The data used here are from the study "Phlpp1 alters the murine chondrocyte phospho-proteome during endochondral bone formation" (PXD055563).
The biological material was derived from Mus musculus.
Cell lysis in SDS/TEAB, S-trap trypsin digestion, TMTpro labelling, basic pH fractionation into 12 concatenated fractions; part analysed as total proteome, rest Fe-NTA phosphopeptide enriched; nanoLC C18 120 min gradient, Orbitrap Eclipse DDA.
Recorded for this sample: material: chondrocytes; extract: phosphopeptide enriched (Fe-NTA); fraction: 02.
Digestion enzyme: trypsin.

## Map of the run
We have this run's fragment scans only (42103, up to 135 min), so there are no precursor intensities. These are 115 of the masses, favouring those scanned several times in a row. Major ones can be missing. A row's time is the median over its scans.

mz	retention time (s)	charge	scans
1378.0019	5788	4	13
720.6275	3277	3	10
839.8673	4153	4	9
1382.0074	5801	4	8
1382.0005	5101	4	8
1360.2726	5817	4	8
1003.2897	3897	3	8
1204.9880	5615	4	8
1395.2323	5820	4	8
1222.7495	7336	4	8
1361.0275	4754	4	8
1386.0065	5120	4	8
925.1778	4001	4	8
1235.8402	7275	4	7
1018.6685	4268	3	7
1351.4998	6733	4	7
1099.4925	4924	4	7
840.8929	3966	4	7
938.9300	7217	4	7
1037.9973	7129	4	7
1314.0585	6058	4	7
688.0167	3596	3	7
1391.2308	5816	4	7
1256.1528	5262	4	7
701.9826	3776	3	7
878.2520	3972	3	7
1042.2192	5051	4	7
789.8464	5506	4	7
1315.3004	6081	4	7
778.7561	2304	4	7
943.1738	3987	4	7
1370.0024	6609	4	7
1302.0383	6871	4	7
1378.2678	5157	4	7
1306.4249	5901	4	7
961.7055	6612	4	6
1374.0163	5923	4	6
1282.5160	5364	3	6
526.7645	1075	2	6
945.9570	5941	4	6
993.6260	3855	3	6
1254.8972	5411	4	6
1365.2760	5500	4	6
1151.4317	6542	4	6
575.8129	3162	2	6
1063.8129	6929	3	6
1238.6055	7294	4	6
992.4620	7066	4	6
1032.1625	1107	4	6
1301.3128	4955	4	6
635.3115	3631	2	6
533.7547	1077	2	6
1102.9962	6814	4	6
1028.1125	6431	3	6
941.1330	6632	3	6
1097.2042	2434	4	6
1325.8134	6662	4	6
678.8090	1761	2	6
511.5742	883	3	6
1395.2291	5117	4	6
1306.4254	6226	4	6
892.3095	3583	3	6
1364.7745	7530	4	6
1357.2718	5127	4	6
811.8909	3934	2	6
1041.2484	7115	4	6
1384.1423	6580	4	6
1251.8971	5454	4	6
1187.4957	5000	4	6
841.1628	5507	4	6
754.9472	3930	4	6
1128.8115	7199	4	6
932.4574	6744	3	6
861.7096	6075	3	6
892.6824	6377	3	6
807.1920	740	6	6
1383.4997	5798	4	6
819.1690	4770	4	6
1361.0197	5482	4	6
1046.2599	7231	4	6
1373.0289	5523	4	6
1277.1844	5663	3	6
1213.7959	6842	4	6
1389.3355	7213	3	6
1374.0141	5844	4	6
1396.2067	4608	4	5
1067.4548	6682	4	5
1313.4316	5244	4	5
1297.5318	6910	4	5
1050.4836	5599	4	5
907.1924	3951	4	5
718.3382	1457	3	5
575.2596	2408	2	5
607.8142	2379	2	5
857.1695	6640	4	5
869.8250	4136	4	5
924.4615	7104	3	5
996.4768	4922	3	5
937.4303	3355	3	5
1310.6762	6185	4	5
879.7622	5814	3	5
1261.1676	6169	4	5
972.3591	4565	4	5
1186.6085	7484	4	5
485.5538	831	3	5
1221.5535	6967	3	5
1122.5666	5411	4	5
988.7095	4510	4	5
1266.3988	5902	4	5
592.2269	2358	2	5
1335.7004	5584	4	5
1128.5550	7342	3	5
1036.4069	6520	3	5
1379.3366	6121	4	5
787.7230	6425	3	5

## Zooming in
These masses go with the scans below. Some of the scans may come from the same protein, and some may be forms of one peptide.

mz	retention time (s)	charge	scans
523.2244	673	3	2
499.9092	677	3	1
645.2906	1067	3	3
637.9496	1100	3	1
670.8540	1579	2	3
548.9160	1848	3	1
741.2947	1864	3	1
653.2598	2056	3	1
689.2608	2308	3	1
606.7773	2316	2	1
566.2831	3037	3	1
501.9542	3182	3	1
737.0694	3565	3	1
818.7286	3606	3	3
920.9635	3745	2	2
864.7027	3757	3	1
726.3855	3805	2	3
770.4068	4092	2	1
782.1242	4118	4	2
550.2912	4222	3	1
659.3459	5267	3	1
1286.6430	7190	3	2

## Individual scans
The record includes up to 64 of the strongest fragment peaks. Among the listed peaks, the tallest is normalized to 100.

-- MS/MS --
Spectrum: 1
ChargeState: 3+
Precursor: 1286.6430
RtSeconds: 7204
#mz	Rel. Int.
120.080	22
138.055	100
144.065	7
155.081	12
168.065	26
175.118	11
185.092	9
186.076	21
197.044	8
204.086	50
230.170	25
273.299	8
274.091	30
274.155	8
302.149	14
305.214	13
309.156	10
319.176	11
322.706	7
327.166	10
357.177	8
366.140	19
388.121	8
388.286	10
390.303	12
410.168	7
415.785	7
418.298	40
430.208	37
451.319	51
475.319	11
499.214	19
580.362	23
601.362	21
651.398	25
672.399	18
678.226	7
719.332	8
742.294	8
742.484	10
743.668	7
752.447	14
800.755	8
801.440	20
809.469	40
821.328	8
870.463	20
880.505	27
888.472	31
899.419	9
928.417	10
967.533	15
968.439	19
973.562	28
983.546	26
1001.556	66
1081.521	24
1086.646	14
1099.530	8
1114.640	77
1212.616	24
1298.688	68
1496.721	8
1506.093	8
Ions assigned:
1114.640 b(9)-H3PO4
1298.688 y(10)
1001.556 b(8)-H3PO4
451.319 y(1)
418.298 b(1)
809.469 y(5)
430.208 int(PGFQ)
888.472 b(7)-H3PO4
880.505 y(6)
651.398 y(3)
1212.616 b(9)
1081.521 b(8)-H2O
580.362 y(2)
120.080 immonium F
601.362 b(4)-H3PO4
801.440 b(6)-H3PO4
499.214 int(PTQGD)
968.439 b(7)-H2O
672.399 b(5)-H3PO4
967.533 y(7)
752.447 y(4)
302.149 int(PGF)
305.214 whole tag
155.081 int(PG)
390.303 a(1)
475.319 b(2)
327.166 int(QPT)
309.156 int(QPT-H2O)
185.092 int(PS)
899.419 b(6)
1099.530 b(8)
Best candidate: (tmtpro)-LGGS(ph)AESLIPGFQPTQGDAFTTPSFSAGTAEK(tmtpro)
Probability correct: 99%
From: AP2-associated protein kinase 1 (Aak1, Q3UHJ0)

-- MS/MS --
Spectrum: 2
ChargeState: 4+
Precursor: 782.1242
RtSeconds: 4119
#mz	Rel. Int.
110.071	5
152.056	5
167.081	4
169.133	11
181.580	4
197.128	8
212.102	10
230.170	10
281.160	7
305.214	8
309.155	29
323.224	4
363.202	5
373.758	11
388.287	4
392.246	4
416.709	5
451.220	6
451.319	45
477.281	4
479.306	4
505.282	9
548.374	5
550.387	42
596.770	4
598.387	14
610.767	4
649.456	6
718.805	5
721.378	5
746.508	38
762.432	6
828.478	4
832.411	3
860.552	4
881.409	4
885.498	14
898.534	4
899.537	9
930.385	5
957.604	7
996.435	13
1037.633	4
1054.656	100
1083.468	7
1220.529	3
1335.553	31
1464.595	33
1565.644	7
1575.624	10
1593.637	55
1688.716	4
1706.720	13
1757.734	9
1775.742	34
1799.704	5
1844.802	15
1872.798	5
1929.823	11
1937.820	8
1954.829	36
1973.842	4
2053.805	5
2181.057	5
Ions assigned:
1054.656 y(7)
1593.637 b(11)
451.319 y(1)
550.387 y(2)
746.508 y(4)
1775.742 b(13)-H3PO4
1464.595 b(10)
1335.553 b(9)
309.155 int(PPN)
996.435 b(6)
1706.720 b(12)
169.133 int(PV-CO)
373.758 y(4)²⁺
212.102 int(PN)
1575.624 b(11)-H2O
197.128 int(PV)
305.214 whole tag
1565.644 a(11)
1083.468 b(7)
957.604 y(6)
649.456 y(3)
1872.798 b(14)-H3PO4
721.378 b(4)
110.071 immonium H
2053.805 b(15)-H2O
610.767 b(8)²⁺
479.306 y(6)²⁺
392.246 b(1)
1973.842 b(15)-H3PO4
860.552 y(5)
881.409 b(5)
1037.633 y(7)-NH3
1688.716 b(12)-H2O
1220.529 b(8)
Best candidate: (tmtpro)-SNSQC(cam)DSHDEEIS(ph)PTPPNPVVK(tmtpro)
Probability correct: 90%
Close rivals: (tmtpro)-SNSQC(cam)DSHDEEISPT(ph)PPNPVVK(tmtpro) - 5%
Same sequence; the site is what is uncertain.
From: cAMP-dependent protein kinase type I-beta regulatory subunit (Prkar1b, P12849)

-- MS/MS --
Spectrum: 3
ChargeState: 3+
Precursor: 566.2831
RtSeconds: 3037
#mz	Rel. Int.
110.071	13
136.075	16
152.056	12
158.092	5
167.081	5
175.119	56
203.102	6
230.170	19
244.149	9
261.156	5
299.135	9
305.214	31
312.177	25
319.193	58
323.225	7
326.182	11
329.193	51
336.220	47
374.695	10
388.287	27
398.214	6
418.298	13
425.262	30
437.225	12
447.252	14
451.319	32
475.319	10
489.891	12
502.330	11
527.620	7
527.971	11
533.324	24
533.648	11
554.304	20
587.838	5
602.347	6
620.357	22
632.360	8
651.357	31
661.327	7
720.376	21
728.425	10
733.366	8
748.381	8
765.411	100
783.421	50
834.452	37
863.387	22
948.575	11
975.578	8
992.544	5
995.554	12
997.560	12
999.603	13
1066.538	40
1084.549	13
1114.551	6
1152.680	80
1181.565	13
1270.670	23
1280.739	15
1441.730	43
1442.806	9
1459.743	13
Ions assigned:
765.411 y(8)-H3PO4
175.119 y(1)
329.193 y(3)
1066.538 y(11)-H3PO4
834.452 b(5)
305.214 whole tag
533.324 b(2)
1270.670 b(10)-H3PO4
620.357 b(3)
863.387 y(8)
1181.565 y(12)-H3PO4
418.298 b(1)
602.347 b(3)-H2O
398.214 y(4)-H3PO4
158.092 y(1)-NH3
Best candidate: (tmtpro)-LDSVDGPGRS(ph)PGR
Probability correct: 99%
From: Tensin-3 (Tns3, Q5SSZ5)

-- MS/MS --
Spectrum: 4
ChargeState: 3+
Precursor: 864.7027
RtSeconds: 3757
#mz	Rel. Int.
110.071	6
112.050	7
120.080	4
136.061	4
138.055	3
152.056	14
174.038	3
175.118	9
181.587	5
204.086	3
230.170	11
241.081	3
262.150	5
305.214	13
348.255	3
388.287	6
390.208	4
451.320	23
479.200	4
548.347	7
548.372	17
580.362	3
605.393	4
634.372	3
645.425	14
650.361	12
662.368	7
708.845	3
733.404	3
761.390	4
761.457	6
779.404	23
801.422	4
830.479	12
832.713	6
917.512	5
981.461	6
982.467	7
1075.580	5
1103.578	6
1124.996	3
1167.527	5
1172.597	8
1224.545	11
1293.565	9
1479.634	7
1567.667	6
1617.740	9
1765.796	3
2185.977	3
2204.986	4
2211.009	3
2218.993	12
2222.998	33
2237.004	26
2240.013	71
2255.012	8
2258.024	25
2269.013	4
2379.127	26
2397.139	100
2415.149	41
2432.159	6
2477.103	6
Ions assigned:
779.404 y(6)
305.214 whole tag
830.479 b(5)-H2O
650.361 y(5)
1224.545 y(11)
175.118 y(1)
1293.565 y(12)-H3PO4
1479.634 y(14)-H3PO4
982.467 y(8)+i
548.347 b(2)
981.461 y(8)
761.457 b(4)
1103.578 b(8)-H3PO4
917.512 b(6)-H3PO4
262.150 y(2)
1167.527 y(10)
120.080 immonium F
761.390 y(6)-H2O
390.208 y(3)
Best candidate: (tmtpro)-SRVNSS(ph)GES(ph)GGESDEFLQSR
Probability correct: 50%
Close rivals: (tmtpro)-SRVNS(ph)SGES(ph)GGESDEFLQSR - 45%
Same sequence; the site is what is uncertain.
From: Eukaryotic translation initiation factor 5B (Eif5b, Q05D44)

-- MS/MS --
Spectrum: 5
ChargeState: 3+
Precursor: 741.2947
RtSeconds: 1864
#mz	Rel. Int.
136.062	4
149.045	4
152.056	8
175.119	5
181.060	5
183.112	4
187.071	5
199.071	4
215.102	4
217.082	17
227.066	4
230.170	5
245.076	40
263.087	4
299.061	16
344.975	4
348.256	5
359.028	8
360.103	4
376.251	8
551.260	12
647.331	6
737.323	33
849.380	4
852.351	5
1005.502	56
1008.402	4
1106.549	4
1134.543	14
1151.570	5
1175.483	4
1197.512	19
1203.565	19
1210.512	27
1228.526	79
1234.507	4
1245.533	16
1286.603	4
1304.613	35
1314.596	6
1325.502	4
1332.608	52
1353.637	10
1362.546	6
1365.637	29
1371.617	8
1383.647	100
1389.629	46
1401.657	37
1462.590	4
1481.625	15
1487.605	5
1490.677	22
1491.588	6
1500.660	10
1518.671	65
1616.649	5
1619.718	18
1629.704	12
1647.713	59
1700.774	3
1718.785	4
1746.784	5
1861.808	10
Ions assigned:
1518.671 b(14)-H3PO4
1647.713 b(15)-H3PO4
1005.502 b(9)
1332.608 b(12)-H3PO4
1389.629 b(13)-H3PO4
245.076 y(2)-H2O
1203.565 b(11)-H3PO4
1134.543 b(10)
1861.808 b(17)-H3PO4
1616.649 b(14)
1487.605 b(13)
1746.784 b(16)-H3PO4
1106.549 a(10)
263.087 y(2)
360.103 y(3)-H2O
Best candidate: (tmtpro)-RGGGSGGGDES(ph)EGEEVDED
Probability correct: 99%
From: Transcriptional regulator protein Pur-beta (Purb, O35295)

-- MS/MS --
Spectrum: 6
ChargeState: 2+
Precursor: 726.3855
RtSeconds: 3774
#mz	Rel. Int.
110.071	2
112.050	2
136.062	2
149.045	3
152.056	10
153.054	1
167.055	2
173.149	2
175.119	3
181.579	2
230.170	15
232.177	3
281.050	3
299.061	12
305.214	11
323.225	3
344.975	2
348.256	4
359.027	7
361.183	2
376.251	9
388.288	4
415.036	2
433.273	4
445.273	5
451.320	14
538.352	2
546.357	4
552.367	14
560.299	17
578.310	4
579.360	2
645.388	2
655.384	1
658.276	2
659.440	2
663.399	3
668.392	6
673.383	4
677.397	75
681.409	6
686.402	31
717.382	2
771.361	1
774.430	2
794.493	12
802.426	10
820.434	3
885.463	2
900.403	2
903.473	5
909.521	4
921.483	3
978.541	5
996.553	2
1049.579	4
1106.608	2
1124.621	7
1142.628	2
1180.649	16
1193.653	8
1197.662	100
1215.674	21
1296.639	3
Ions assigned:
677.397 p-H3PO4²⁺
560.299 b(3)-H3PO4
552.367 y(2)
451.320 y(1)
794.493 y(4)
305.214 whole tag
802.426 b(5)-H3PO4
376.251 b(1)
681.409 y(3)
903.473 b(6)-H3PO4
978.541 y(6)-H3PO4
445.273 b(2)-H3PO4
673.383 b(4)-H3PO4
348.256 a(1)
909.521 y(5)
663.399 y(3)-H2O
658.276 b(3)
717.382 p-H2O²⁺
900.403 b(5)
771.361 b(4)
Best candidate: (tmtpro)-AS(ph)DLETK(tmtpro)
Probability correct: 99%
From: Coilin (Coil, Q5SU73)

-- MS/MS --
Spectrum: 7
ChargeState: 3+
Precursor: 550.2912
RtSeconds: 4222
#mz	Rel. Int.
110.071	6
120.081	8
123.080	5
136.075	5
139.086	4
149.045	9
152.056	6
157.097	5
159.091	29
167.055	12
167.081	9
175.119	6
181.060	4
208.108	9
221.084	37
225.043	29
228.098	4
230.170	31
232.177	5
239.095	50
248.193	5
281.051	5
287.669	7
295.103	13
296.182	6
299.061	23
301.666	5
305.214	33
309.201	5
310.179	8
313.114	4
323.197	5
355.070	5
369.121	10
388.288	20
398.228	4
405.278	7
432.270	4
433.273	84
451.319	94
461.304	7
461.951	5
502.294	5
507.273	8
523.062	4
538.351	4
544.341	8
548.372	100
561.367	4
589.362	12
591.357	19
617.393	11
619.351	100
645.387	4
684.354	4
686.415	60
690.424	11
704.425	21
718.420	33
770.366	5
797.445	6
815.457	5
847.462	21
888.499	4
Ions assigned:
619.351 b(2)
548.372 y(2)
451.319 y(1)
433.273 b(1)
305.214 whole tag
718.420 b(3)
159.091 immonium W
847.462 b(4)
704.425 y(4)-H3PO4
591.357 a(2)
617.393 y(3)-H3PO4
690.424 a(3)
405.278 a(1)
309.201 y(3)-H3PO4²⁺
Best candidate: (tmtpro)-QWVESS(ph)PK(tmtpro)
Probability correct: 95%
From: Tensin-3 (Tns3, Q5SSZ5)

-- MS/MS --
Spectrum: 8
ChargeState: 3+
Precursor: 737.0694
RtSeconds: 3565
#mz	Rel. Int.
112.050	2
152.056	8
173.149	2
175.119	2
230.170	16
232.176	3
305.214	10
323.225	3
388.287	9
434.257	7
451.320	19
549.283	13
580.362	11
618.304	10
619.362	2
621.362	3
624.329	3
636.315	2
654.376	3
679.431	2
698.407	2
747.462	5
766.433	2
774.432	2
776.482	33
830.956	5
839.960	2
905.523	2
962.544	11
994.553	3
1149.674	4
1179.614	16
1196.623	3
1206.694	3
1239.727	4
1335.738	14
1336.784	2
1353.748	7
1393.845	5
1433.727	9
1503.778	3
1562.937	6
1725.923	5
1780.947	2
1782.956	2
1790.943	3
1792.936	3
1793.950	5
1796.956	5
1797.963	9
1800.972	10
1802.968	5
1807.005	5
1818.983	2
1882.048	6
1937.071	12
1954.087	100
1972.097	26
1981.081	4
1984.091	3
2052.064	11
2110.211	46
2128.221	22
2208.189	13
Ions assigned:
776.482 y(4)
451.320 y(1)
1335.738 b(7)-H3PO4
549.283 b(2)
580.362 y(2)
962.544 y(6)
305.214 whole tag
618.304 b(3)-H3PO4
1433.727 b(7)
434.257 b(1)
1562.937 y(9)-H3PO4
830.956 y(9)²⁺
747.462 y(8)²⁺
1149.674 b(5)-H3PO4
1206.694 b(6)-H3PO4
624.329 b(5)²⁺
679.431 y(3)
766.433 b(9)-H3PO4²⁺
905.523 y(5)
Best candidate: (tmtpro)-EDS(ph)VK(tmtpro)GEPVEK(tmtpro)
Probability correct: 99%
From: SAFB-like transcription modulator (Sltm, Q8CH25)

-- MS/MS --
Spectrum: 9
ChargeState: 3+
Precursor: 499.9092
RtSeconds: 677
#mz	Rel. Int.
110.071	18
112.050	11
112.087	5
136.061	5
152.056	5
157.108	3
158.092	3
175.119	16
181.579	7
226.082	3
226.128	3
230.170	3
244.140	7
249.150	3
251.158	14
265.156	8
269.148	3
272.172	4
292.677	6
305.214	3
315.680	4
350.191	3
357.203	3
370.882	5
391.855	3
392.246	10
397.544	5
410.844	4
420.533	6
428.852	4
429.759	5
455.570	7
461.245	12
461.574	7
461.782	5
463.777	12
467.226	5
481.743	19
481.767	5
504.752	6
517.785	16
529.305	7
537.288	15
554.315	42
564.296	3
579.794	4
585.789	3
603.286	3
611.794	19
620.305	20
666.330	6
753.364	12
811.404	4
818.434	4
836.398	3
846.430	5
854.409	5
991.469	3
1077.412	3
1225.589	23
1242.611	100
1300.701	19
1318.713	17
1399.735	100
Ions assigned:
554.315 y(5)-H3PO4
110.071 immonium H
175.119 y(1)
392.246 b(1)
265.156 b(2)²⁺
529.305 b(2)
244.140 y(2)-H3PO4
504.752 y(9)-H3PO4²⁺
846.430 b(5)
112.087 immonium R-NH3
315.680 b(3)²⁺
818.434 a(5)
305.214 whole tag
249.150 y(4)-H3PO4²⁺
350.191 b(4)-H2O²⁺
157.108 y(1)-H2O
158.092 y(1)-NH3
Best candidate: (tmtpro)-SHTSEGPRS(ph)R
Probability correct: 99%
From: Protein NDRG1 (Ndrg1, Q62433)

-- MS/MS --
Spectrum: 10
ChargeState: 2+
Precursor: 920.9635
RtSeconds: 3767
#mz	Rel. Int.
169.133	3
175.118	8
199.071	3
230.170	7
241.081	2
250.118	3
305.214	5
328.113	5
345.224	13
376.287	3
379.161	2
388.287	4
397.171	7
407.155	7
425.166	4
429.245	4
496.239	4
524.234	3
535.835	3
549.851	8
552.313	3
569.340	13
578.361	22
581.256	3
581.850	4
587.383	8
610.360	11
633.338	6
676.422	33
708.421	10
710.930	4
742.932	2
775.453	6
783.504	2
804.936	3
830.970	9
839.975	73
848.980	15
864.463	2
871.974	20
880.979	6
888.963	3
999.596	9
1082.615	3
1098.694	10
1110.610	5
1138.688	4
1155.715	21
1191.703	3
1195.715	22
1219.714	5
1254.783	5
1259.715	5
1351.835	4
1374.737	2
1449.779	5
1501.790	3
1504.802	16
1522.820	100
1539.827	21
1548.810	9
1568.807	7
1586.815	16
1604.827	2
Ions assigned:
676.422 y(10)-CH4SO²⁺
578.361 y(8)-CH4SO²⁺
1155.715 y(8)-CH4SO
871.974 p-H3PO4²⁺
569.340 y(5)-CH4SO
610.360 y(8)²⁺
1098.694 y(7)-CH4SO
708.421 y(10)²⁺
549.851 y(7)-CH4SO²⁺
175.118 y(1)
633.338 y(5)
1219.714 y(8)
328.113 b(3)-H3PO4
1254.783 y(9)-CH4SO
1110.610 b(8)-H3PO4
305.214 whole tag
1351.835 y(10)-CH4SO
581.850 y(7)²⁺
425.166 b(4)-H3PO4
524.234 b(5)-H3PO4
888.963 p-CH4SO²⁺
581.256 b(6)-H3PO4
742.932 y(11)-H3PO4²⁺
241.081 b(2)-H2O
Best candidate: (ac)-SES(ph)PVGPK(tmtpro)PTM(ox)LR
Probability correct: 95%
From: Tensin-3 (Tns3, Q5SSZ5)

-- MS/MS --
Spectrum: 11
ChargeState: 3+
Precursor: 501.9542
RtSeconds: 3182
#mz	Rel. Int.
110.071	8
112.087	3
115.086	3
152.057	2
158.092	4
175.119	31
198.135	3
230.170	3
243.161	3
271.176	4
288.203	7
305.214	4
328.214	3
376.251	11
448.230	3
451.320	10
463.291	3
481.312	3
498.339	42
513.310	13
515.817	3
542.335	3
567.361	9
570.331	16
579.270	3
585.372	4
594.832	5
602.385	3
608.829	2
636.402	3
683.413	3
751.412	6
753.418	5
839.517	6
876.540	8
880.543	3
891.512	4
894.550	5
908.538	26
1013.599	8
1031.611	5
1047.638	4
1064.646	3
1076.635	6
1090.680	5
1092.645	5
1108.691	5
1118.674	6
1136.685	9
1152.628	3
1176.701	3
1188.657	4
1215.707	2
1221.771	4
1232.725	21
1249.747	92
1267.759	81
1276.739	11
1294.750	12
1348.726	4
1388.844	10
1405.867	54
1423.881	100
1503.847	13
Ions assigned:
498.339 y(4)
175.119 y(1)
908.538 b(6)-H3PO4
570.331 b(3)
513.310 b(2)
1503.847 p
376.251 b(1)
567.361 y(5)-H3PO4
110.071 immonium H
288.203 y(2)
839.517 b(5)
1118.674 b(8)-H3PO4
305.214 whole tag
158.092 y(1)-NH3
271.176 y(2)-NH3
683.413 b(4)
481.312 y(4)-NH3
112.087 immonium R-NH3
542.335 a(3)
515.817 y(9)-H3PO4²⁺
608.829 b(8)²⁺
Best candidate: (tmtpro)-AHGLRS(ph)PLLR
Probability correct: 99%
From: TBC1 domain family member 4 (Tbc1d4, Q8BYJ6)

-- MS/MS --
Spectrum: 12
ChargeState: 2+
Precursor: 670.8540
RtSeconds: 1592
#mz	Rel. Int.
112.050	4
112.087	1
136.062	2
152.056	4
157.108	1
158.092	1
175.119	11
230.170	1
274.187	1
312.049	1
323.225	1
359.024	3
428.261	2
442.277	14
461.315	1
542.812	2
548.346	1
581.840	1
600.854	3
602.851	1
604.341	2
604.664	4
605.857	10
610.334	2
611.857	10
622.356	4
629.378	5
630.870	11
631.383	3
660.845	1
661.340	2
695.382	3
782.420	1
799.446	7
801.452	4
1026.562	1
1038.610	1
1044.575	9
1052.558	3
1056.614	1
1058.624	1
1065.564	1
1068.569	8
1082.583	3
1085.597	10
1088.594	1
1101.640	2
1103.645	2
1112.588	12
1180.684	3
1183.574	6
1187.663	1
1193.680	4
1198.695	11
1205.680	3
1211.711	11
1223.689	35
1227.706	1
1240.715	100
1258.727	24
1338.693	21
Ions assigned:
175.119 y(1)
631.383 b(3)-H3PO4
695.382 y(7)-H3PO4
428.261 y(4)
112.087 immonium R-NH3
548.346 b(2)
274.187 y(2)
461.315 b(1)
158.092 y(1)-NH3
157.108 y(1)-H2O
782.420 y(8)-H3PO4
Best candidate: (tmtpro)-RST(ph)PSGPVR
Probability correct: 55%
Close rivals: (tmtpro)-RSTPS(ph)GPVR - 30%
Same sequence; the site is what is uncertain.
From: RNA binding motif protein, X-linked-like-1 (Rbmxl1, Q91VM5)

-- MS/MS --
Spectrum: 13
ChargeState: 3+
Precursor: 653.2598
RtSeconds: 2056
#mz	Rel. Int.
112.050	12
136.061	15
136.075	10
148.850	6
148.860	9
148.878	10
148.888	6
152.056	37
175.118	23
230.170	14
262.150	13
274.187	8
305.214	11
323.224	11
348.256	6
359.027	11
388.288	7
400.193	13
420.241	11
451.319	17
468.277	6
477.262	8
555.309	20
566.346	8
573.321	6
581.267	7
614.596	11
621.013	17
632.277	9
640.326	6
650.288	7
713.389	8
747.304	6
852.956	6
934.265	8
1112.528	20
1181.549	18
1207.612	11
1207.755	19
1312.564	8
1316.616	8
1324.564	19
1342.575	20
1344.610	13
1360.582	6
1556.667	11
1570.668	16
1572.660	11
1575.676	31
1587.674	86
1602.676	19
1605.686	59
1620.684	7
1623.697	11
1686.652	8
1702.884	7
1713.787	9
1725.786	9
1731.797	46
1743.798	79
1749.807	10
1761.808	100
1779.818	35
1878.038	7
Ions assigned:
175.118 y(1)
1112.528 b(8)
1181.549 b(9)-H3PO4
262.150 y(2)
1344.610 b(10)-H3PO4
305.214 whole tag
420.241 b(1)
136.075 immonium Y
477.262 b(2)
581.267 y(5)-H3PO4
640.326 b(3)
Best candidate: (tmtpro)-DGYGGSRDS(ph)YSS(ph)SR
Probability correct: 60%
Close rivals: (tmtpro)-DGYGGSRDS(ph)YS(ph)SSR - 20%
Same sequence; the site is what is uncertain.
From: RNA binding motif protein, X-linked-like-1 (Rbmxl1, Q91VM5) (or a close relative), if the peptide is right

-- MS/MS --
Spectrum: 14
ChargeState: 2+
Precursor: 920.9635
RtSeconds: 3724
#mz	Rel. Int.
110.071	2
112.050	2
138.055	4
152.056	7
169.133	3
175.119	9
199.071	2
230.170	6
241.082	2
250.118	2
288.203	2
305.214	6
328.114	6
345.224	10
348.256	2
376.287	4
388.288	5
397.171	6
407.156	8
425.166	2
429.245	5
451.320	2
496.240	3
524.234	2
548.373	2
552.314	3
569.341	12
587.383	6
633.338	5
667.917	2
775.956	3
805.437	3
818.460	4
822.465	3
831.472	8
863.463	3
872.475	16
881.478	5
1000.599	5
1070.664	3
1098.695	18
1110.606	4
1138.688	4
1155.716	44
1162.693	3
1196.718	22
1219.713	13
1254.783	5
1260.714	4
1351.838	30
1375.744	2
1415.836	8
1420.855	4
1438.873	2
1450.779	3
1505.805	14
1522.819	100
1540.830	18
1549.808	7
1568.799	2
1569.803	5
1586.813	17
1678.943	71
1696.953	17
Ions assigned:
1155.716 y(8)-CH4SO
1351.838 y(10)-CH4SO
1098.695 y(7)-CH4SO
1219.713 y(8)
569.341 y(5)-CH4SO
175.119 y(1)
1415.836 y(10)
328.114 b(3)-H3PO4
305.214 whole tag
633.338 y(5)
1254.783 y(9)-CH4SO
1110.606 b(8)-H3PO4
1162.693 y(7)
524.234 b(5)-H3PO4
425.166 b(4)-H3PO4
1438.873 y(11)-CH4SO
288.203 y(2)
241.082 b(2)-H3PO4
Best candidate: (ac)-S(ph)ESPVGPK(tmtpro)PTM(ox)LR
Probability correct: 45%
Close rivals: (ac)-SES(ph)PVGPK(tmtpro)PTM(ox)LR - 45%
Same sequence; the site is what is uncertain.
From: Tensin-3 (Tns3, Q5SSZ5)

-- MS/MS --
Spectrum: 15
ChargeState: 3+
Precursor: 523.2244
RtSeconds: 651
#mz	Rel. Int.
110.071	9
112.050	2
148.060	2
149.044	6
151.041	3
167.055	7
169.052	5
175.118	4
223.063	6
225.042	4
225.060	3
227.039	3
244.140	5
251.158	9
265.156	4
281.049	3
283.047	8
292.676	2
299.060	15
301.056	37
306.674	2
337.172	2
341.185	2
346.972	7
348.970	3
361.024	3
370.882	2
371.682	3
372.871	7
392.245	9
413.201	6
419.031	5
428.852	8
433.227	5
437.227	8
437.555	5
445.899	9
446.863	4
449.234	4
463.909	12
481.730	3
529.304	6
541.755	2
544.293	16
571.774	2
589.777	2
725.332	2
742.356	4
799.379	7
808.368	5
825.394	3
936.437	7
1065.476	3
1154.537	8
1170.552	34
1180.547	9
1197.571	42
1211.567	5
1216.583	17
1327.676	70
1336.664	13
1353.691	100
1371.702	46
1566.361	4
Ions assigned:
544.293 y(5)-H3PO4
110.071 immonium H
392.245 b(1)
529.304 b(2)
244.140 y(2)-H3PO4
265.156 b(2)²⁺
175.118 y(1)
306.674 b(3)-H3PO4²⁺
337.172 y(6)-H3PO4²⁺
Best candidate: (tmtpro)-SHT(ph)SEGSRS(ph)R
Probability correct: 65%
Close rivals: (tmtpro)-SHT(ph)SEGS(ph)RSR - 15%; (tmtpro)-SHTS(ph)EGSRS(ph)R - 5%
Same sequence; the site is what is uncertain.
From: Protein NDRG1 (Ndrg1, Q62433)

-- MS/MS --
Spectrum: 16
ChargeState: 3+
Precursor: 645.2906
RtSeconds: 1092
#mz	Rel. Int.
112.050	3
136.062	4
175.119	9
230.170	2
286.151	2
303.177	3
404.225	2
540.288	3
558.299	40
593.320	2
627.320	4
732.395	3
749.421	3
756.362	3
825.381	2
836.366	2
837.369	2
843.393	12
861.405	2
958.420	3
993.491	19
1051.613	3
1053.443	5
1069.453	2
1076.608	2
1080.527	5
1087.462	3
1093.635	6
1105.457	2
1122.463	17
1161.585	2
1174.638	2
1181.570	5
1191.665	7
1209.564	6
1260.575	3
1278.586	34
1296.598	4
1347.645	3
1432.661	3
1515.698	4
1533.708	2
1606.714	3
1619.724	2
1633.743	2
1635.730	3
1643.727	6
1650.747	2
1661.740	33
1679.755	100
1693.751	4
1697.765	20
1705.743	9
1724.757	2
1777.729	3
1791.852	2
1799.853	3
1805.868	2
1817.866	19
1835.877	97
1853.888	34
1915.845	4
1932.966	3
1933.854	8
Ions assigned:
558.299 y(5)
1278.586 b(10)-H3PO4
993.491 b(7)
843.393 y(8)-H3PO4
175.119 y(1)
1933.854 p
1209.564 b(9)
1181.570 a(9)
1080.527 b(8)
627.320 y(6)-H3PO4
1432.661 b(12)-H3PO4
1087.462 y(10)-H3PO4
540.288 y(5)-H2O
732.395 b(5)-NH3
958.420 y(9)-H3PO4
303.177 y(2)
749.421 b(5)
756.362 y(7)-H3PO4
1533.708 b(13)-H3PO4
404.225 y(3)
286.151 y(2)-NH3
593.320 b(4)
Best candidate: (tmtpro)-SSGGREDSES(ph)PGTQR
Probability correct: 99%
From: Jupiter microtubule associated homolog 1 (Jpt1, P97825)

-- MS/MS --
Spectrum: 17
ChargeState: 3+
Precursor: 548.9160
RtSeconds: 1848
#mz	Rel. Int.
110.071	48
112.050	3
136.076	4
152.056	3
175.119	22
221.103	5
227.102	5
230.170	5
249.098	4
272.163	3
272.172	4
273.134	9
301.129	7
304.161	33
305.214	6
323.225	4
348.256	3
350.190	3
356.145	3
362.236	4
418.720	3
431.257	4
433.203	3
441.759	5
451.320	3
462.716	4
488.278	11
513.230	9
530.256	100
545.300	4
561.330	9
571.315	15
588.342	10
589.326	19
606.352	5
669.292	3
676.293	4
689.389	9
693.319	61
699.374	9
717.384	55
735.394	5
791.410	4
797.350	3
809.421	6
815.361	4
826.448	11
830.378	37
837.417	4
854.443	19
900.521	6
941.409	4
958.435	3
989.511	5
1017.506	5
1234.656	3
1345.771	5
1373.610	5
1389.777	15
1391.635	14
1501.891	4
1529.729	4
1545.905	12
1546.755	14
Ions assigned:
530.256 y(4)
693.319 y(5)
717.384 b(5)-H3PO4
110.071 immonium H
830.378 y(6)
304.161 y(2)
175.119 y(1)
589.326 b(4)-H3PO4
854.443 b(6)-H3PO4
488.278 b(3)-H3PO4
513.230 y(4)-NH3
273.134 int(HY-CO)
301.129 int(HY)
305.214 whole tag
227.102 int(PE)
1017.506 b(7)-H3PO4
136.076 immonium Y
676.293 y(5)-NH3
362.236 b(1)
431.257 b(2)-H3PO4
815.361 b(5)
941.409 y(7)-NH3
433.203 y(3)
669.292 b(4)-H2O
356.145 int(PEE)
797.350 b(5)-H2O
958.435 y(7)
Best candidate: (tmtpro)-GS(ph)GTQHYPEER
Probability correct: 99%
From: SAFB-like transcription modulator (Sltm, Q8CH25)

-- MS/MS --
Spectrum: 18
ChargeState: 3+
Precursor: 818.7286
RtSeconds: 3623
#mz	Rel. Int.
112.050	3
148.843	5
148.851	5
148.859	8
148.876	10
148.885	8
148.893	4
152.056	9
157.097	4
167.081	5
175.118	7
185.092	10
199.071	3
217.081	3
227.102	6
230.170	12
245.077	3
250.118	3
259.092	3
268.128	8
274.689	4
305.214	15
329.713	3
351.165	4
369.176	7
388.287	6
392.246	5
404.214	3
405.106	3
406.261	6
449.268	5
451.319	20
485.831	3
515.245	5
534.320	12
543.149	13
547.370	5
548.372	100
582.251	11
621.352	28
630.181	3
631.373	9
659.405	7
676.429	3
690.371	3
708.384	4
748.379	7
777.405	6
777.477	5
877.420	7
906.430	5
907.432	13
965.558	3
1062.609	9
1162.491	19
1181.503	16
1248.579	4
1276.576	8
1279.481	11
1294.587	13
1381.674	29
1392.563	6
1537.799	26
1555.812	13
Ions assigned:
548.372 y(2)
621.352 b(3)
451.319 y(1)
1181.503 b(8)-H3PO4
305.214 whole tag
1294.587 b(9)-H3PO4
534.320 b(2)
1279.481 b(8)
185.092 int(PS)
1062.609 y(7)
659.405 y(3)-NH3
777.405 b(5)-H3PO4
1392.563 b(9)
406.261 b(1)
777.477 y(4)
167.081 int(PS-H2O)
515.245 int(PSTTQ)
708.384 b(4)
157.097 int(PS-CO)
274.689 y(2)²⁺
965.558 y(6)
405.106 int(C(cam)ED)
676.429 y(3)
690.371 b(4)-H2O
217.081 int(ED-CO)
245.077 int(ED)
Best candidate: (tmtpro)-TQSSS(ph)C(cam)EDLPSTTQPK(tmtpro)
Probability correct: 95%
From: Isoform 3 of Peripheral plasma membrane protein CASK (Cask, O70589-3)

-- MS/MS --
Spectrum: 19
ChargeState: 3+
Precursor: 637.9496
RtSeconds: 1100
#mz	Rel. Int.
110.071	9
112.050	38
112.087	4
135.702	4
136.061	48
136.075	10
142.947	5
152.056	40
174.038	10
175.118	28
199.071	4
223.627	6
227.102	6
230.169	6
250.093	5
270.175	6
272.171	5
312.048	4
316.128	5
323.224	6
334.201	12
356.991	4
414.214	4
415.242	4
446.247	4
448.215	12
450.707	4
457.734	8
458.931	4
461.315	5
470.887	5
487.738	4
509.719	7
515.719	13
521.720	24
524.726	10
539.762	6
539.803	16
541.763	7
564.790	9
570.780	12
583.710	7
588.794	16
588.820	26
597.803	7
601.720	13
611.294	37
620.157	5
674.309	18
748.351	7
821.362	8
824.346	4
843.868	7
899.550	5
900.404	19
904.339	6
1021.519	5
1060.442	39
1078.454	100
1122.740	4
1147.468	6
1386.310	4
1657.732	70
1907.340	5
Ions assigned:
175.118 y(1)
900.404 y(8)
674.309 y(6)
334.201 b(3)-H3PO4²⁺
570.780 b(7)-H3PO4²⁺
448.215 y(4)
110.071 immonium H
457.734 b(5)-H3PO4²⁺
748.351 b(3)-NH3
1147.468 y(10)
461.315 b(1)
112.087 immonium R-NH3
414.214 b(4)-H3PO4²⁺
450.707 y(8)²⁺
Best candidate: (tmtpro)-RHS(ph)C(cam)SPEPEEGSR
Probability correct: 99%
From: Cullin-9 (Cul9, Q80TT8)

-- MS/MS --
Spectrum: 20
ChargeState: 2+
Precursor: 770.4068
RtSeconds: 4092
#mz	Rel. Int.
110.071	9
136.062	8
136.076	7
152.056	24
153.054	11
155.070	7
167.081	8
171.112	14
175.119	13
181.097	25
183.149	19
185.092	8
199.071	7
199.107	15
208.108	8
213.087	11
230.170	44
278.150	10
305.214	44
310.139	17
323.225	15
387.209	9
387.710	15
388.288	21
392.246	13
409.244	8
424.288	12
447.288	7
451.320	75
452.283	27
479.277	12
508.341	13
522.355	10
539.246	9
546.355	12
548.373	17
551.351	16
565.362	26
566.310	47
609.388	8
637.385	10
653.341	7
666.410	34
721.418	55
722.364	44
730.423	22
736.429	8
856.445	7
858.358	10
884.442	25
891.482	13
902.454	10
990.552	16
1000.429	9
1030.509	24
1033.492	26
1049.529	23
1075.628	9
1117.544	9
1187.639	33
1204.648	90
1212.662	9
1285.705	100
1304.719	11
Ions assigned:
451.320 y(1)
721.418 p-H3PO4²⁺
305.214 whole tag
452.283 b(1)
551.351 b(2)
990.552 y(7)-H3PO4
891.482 y(6)-H3PO4
508.341 y(2)
424.288 a(1)
637.385 y(3)
736.429 b(4)
Best candidate: (tmtpro)-FVGQS(ph)EGK(tmtpro)
Probability correct: 99%
From: SAFB-like transcription modulator (Sltm, Q8CH25)

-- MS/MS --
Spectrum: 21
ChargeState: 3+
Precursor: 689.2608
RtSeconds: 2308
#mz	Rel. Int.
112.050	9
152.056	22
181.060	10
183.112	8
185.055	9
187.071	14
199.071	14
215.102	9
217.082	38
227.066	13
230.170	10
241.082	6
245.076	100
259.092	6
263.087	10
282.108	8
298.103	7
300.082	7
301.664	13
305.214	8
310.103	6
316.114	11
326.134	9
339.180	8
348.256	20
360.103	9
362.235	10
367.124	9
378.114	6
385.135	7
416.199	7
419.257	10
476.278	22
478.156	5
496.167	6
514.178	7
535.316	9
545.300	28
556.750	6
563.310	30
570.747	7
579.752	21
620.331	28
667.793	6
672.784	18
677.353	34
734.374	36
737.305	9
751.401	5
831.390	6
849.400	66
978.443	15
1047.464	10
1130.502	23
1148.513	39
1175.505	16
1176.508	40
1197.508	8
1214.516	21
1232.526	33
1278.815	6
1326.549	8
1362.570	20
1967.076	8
Against scan 5, the neutral mass is about 156.10 Da lighter. The peaks in common include that scan's y(2). Moved by the same mass: scan 5's b(9) to 849.400 (b(8) here), b(10) to 978.443 (b(9) here).
Ions assigned:
245.076 y(2)-H2O
849.400 b(8)
1176.508 b(11)-H3PO4
734.374 b(7)
677.353 b(6)
563.310 b(4)
620.331 b(5)
545.300 b(4)-H2O
476.278 b(3)
1362.570 b(13)-H3PO4
978.443 b(9)
187.071 int(EG)
316.114 int(EGE)
1047.464 b(10)-H3PO4
362.235 b(1)
419.257 b(2)
263.087 y(2)
215.102 int(VD)
535.316 a(4)
360.103 y(3)-H2O
305.214 whole tag
298.103 int(EGE-H2O)
259.092 int(EE)
378.114 y(3)
241.082 int(EE-H2O)
831.390 b(8)-H2O
Best candidate: (tmtpro)-GGGSGGGDES(ph)EGEEVDED
Probability correct: 99%
From: Transcriptional regulator protein Pur-beta (Purb, O35295)

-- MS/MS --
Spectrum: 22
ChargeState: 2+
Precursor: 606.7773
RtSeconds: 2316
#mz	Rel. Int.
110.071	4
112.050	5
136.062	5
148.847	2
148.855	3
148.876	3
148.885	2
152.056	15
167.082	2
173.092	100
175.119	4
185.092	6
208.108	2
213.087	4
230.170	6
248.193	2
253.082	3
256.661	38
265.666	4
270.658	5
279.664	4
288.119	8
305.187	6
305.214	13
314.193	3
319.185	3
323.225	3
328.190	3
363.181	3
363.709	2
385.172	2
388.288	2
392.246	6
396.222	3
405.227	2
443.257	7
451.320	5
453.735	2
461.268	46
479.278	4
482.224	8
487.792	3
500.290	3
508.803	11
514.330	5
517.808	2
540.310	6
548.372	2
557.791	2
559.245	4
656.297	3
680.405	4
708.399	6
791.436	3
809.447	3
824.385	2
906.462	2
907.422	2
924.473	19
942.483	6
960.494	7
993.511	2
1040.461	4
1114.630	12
Ions assigned:
173.092 y(2)
461.268 b(2)-H3PO4
305.214 whole tag
482.224 int(PPATD)
288.119 y(3)
942.483 b(7)-H3PO4
392.246 b(1)
559.245 b(2)
1040.461 b(7)
656.297 b(3)
385.172 int(PATD)
824.385 b(5)
907.422 b(6)-H2O
557.791 p-H3PO4²⁺
Best candidate: (tmtpro)-SS(ph)PPATDPG
Probability correct: 99%
From: UBX domain-containing protein 1 (Ubxn1, Q922Y1)

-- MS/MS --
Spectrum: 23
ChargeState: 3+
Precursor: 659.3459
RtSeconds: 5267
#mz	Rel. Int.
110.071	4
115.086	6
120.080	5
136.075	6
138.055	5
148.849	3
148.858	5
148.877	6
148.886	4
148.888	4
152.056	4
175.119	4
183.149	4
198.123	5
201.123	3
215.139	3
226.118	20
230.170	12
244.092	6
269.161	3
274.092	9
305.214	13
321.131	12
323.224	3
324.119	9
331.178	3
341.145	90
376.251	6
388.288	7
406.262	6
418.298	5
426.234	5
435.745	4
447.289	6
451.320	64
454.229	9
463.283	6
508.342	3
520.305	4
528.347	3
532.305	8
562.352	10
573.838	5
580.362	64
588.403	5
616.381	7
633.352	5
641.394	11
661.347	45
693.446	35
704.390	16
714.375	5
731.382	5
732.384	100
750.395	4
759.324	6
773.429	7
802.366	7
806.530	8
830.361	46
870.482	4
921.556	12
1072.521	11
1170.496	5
Ions assigned:
732.384 b(5)-H3PO4
341.145 int(PQD)
580.362 y(2)
451.320 y(1)
830.361 b(5)
661.347 b(4)-H3PO4
693.446 y(3)
226.118 int(PQ)
305.214 whole tag
921.556 y(5)
1072.521 b(8)-H3PO4
562.352 y(2)-H2O
454.229 int(PQDL)
532.305 b(3)-H3PO4
806.530 y(4)
802.366 a(5)
406.262 b(1)
463.283 b(2)
759.324 b(4)
244.092 int(QD)
573.838 y(7)²⁺
1170.496 b(8)
198.123 int(PQ-CO)
Best candidate: (tmtpro)-TGS(ph)EAPQDLLEK(tmtpro)
Probability correct: 99%
From: Thimet oligopeptidase (Thop1, Q8C1A5)

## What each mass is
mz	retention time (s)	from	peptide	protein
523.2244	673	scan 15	(tmtpro)-SHT(ph)SEGSRS(ph)R (site uncertain)	Ndrg1
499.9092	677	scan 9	(tmtpro)-SHTSEGPRS(ph)R	Ndrg1
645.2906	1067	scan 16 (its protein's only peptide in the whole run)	(tmtpro)-SSGGREDSES(ph)PGTQR	Jpt1 (rests on one peptide)
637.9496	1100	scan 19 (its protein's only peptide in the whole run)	(tmtpro)-RHS(ph)C(cam)SPEPEEGSR	Cul9 (rests on one peptide)
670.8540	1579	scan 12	(tmtpro)-RST(ph)PSGPVR (site uncertain)	Rbmxl1
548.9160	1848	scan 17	(tmtpro)-GS(ph)GTQHYPEER	Sltm
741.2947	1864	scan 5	(tmtpro)-RGGGSGGGDES(ph)EGEEVDED	Purb
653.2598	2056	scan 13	(tmtpro)-DGYGGSRDS(ph)YSS(ph)SR (uncertain)	Rbmxl1 (or a close relative), if the peptide is right
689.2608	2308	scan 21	(tmtpro)-GGGSGGGDES(ph)EGEEVDED	Purb
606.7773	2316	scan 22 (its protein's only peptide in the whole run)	(tmtpro)-SS(ph)PPATDPG	Ubxn1 (rests on one peptide)
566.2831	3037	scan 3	(tmtpro)-LDSVDGPGRS(ph)PGR	Tns3
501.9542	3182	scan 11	(tmtpro)-AHGLRS(ph)PLLR	Tbc1d4
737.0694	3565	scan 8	(tmtpro)-EDS(ph)VK(tmtpro)GEPVEK(tmtpro)	Sltm
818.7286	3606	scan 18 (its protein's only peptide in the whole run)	(tmtpro)-TQSSS(ph)C(cam)EDLPSTTQPK(tmtpro)	Cask (rests on one peptide)
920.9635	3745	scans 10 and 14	(ac)-SES(ph)PVGPK(tmtpro)PTM(ox)LR	Tns3
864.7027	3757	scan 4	(tmtpro)-SRVNSS(ph)GES(ph)GGESDEFLQSR (site uncertain)	Eif5b
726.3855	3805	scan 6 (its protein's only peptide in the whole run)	(tmtpro)-AS(ph)DLETK(tmtpro)	Coil (rests on one peptide)
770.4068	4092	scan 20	(tmtpro)-FVGQS(ph)EGK(tmtpro)	Sltm
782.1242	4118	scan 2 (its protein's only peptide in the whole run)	(tmtpro)-SNSQC(cam)DSHDEEIS(ph)PTPPNPVVK(tmtpro) (site uncertain)	Prkar1b (rests on one peptide)
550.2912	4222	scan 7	(tmtpro)-QWVESS(ph)PK(tmtpro)	Tns3
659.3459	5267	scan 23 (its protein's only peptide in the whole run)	(tmtpro)-TGS(ph)EAPQDLLEK(tmtpro)	Thop1 (rests on one peptide)
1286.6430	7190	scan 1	(tmtpro)-LGGS(ph)AESLIPGFQPTQGDAFTTPSFSAGTAEK(tmtpro)	Aak1

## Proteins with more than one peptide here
- Scans 3, 7, 10 and 14: 3 peptides of Tensin-3 (Tns3, Q5SSZ5). These scans cover residues 743-755, 892-904 and 941-948 of its 1440 residues.
- Scans 5 and 21: 2 peptides of Transcriptional regulator protein Pur-beta (Purb, O35295). These scans cover residues 306-324 of its 324 residues.
- Scans 8, 17 and 20: 3 peptides of SAFB-like transcription modulator (Sltm, Q8CH25). These scans cover residues 309-319, 793-800 and 938-948 of its 1031 residues.
- Scans 9 and 15: 2 peptides of Protein NDRG1 (Ndrg1, Q62433). These scans cover residues 344-363 of its 394 residues.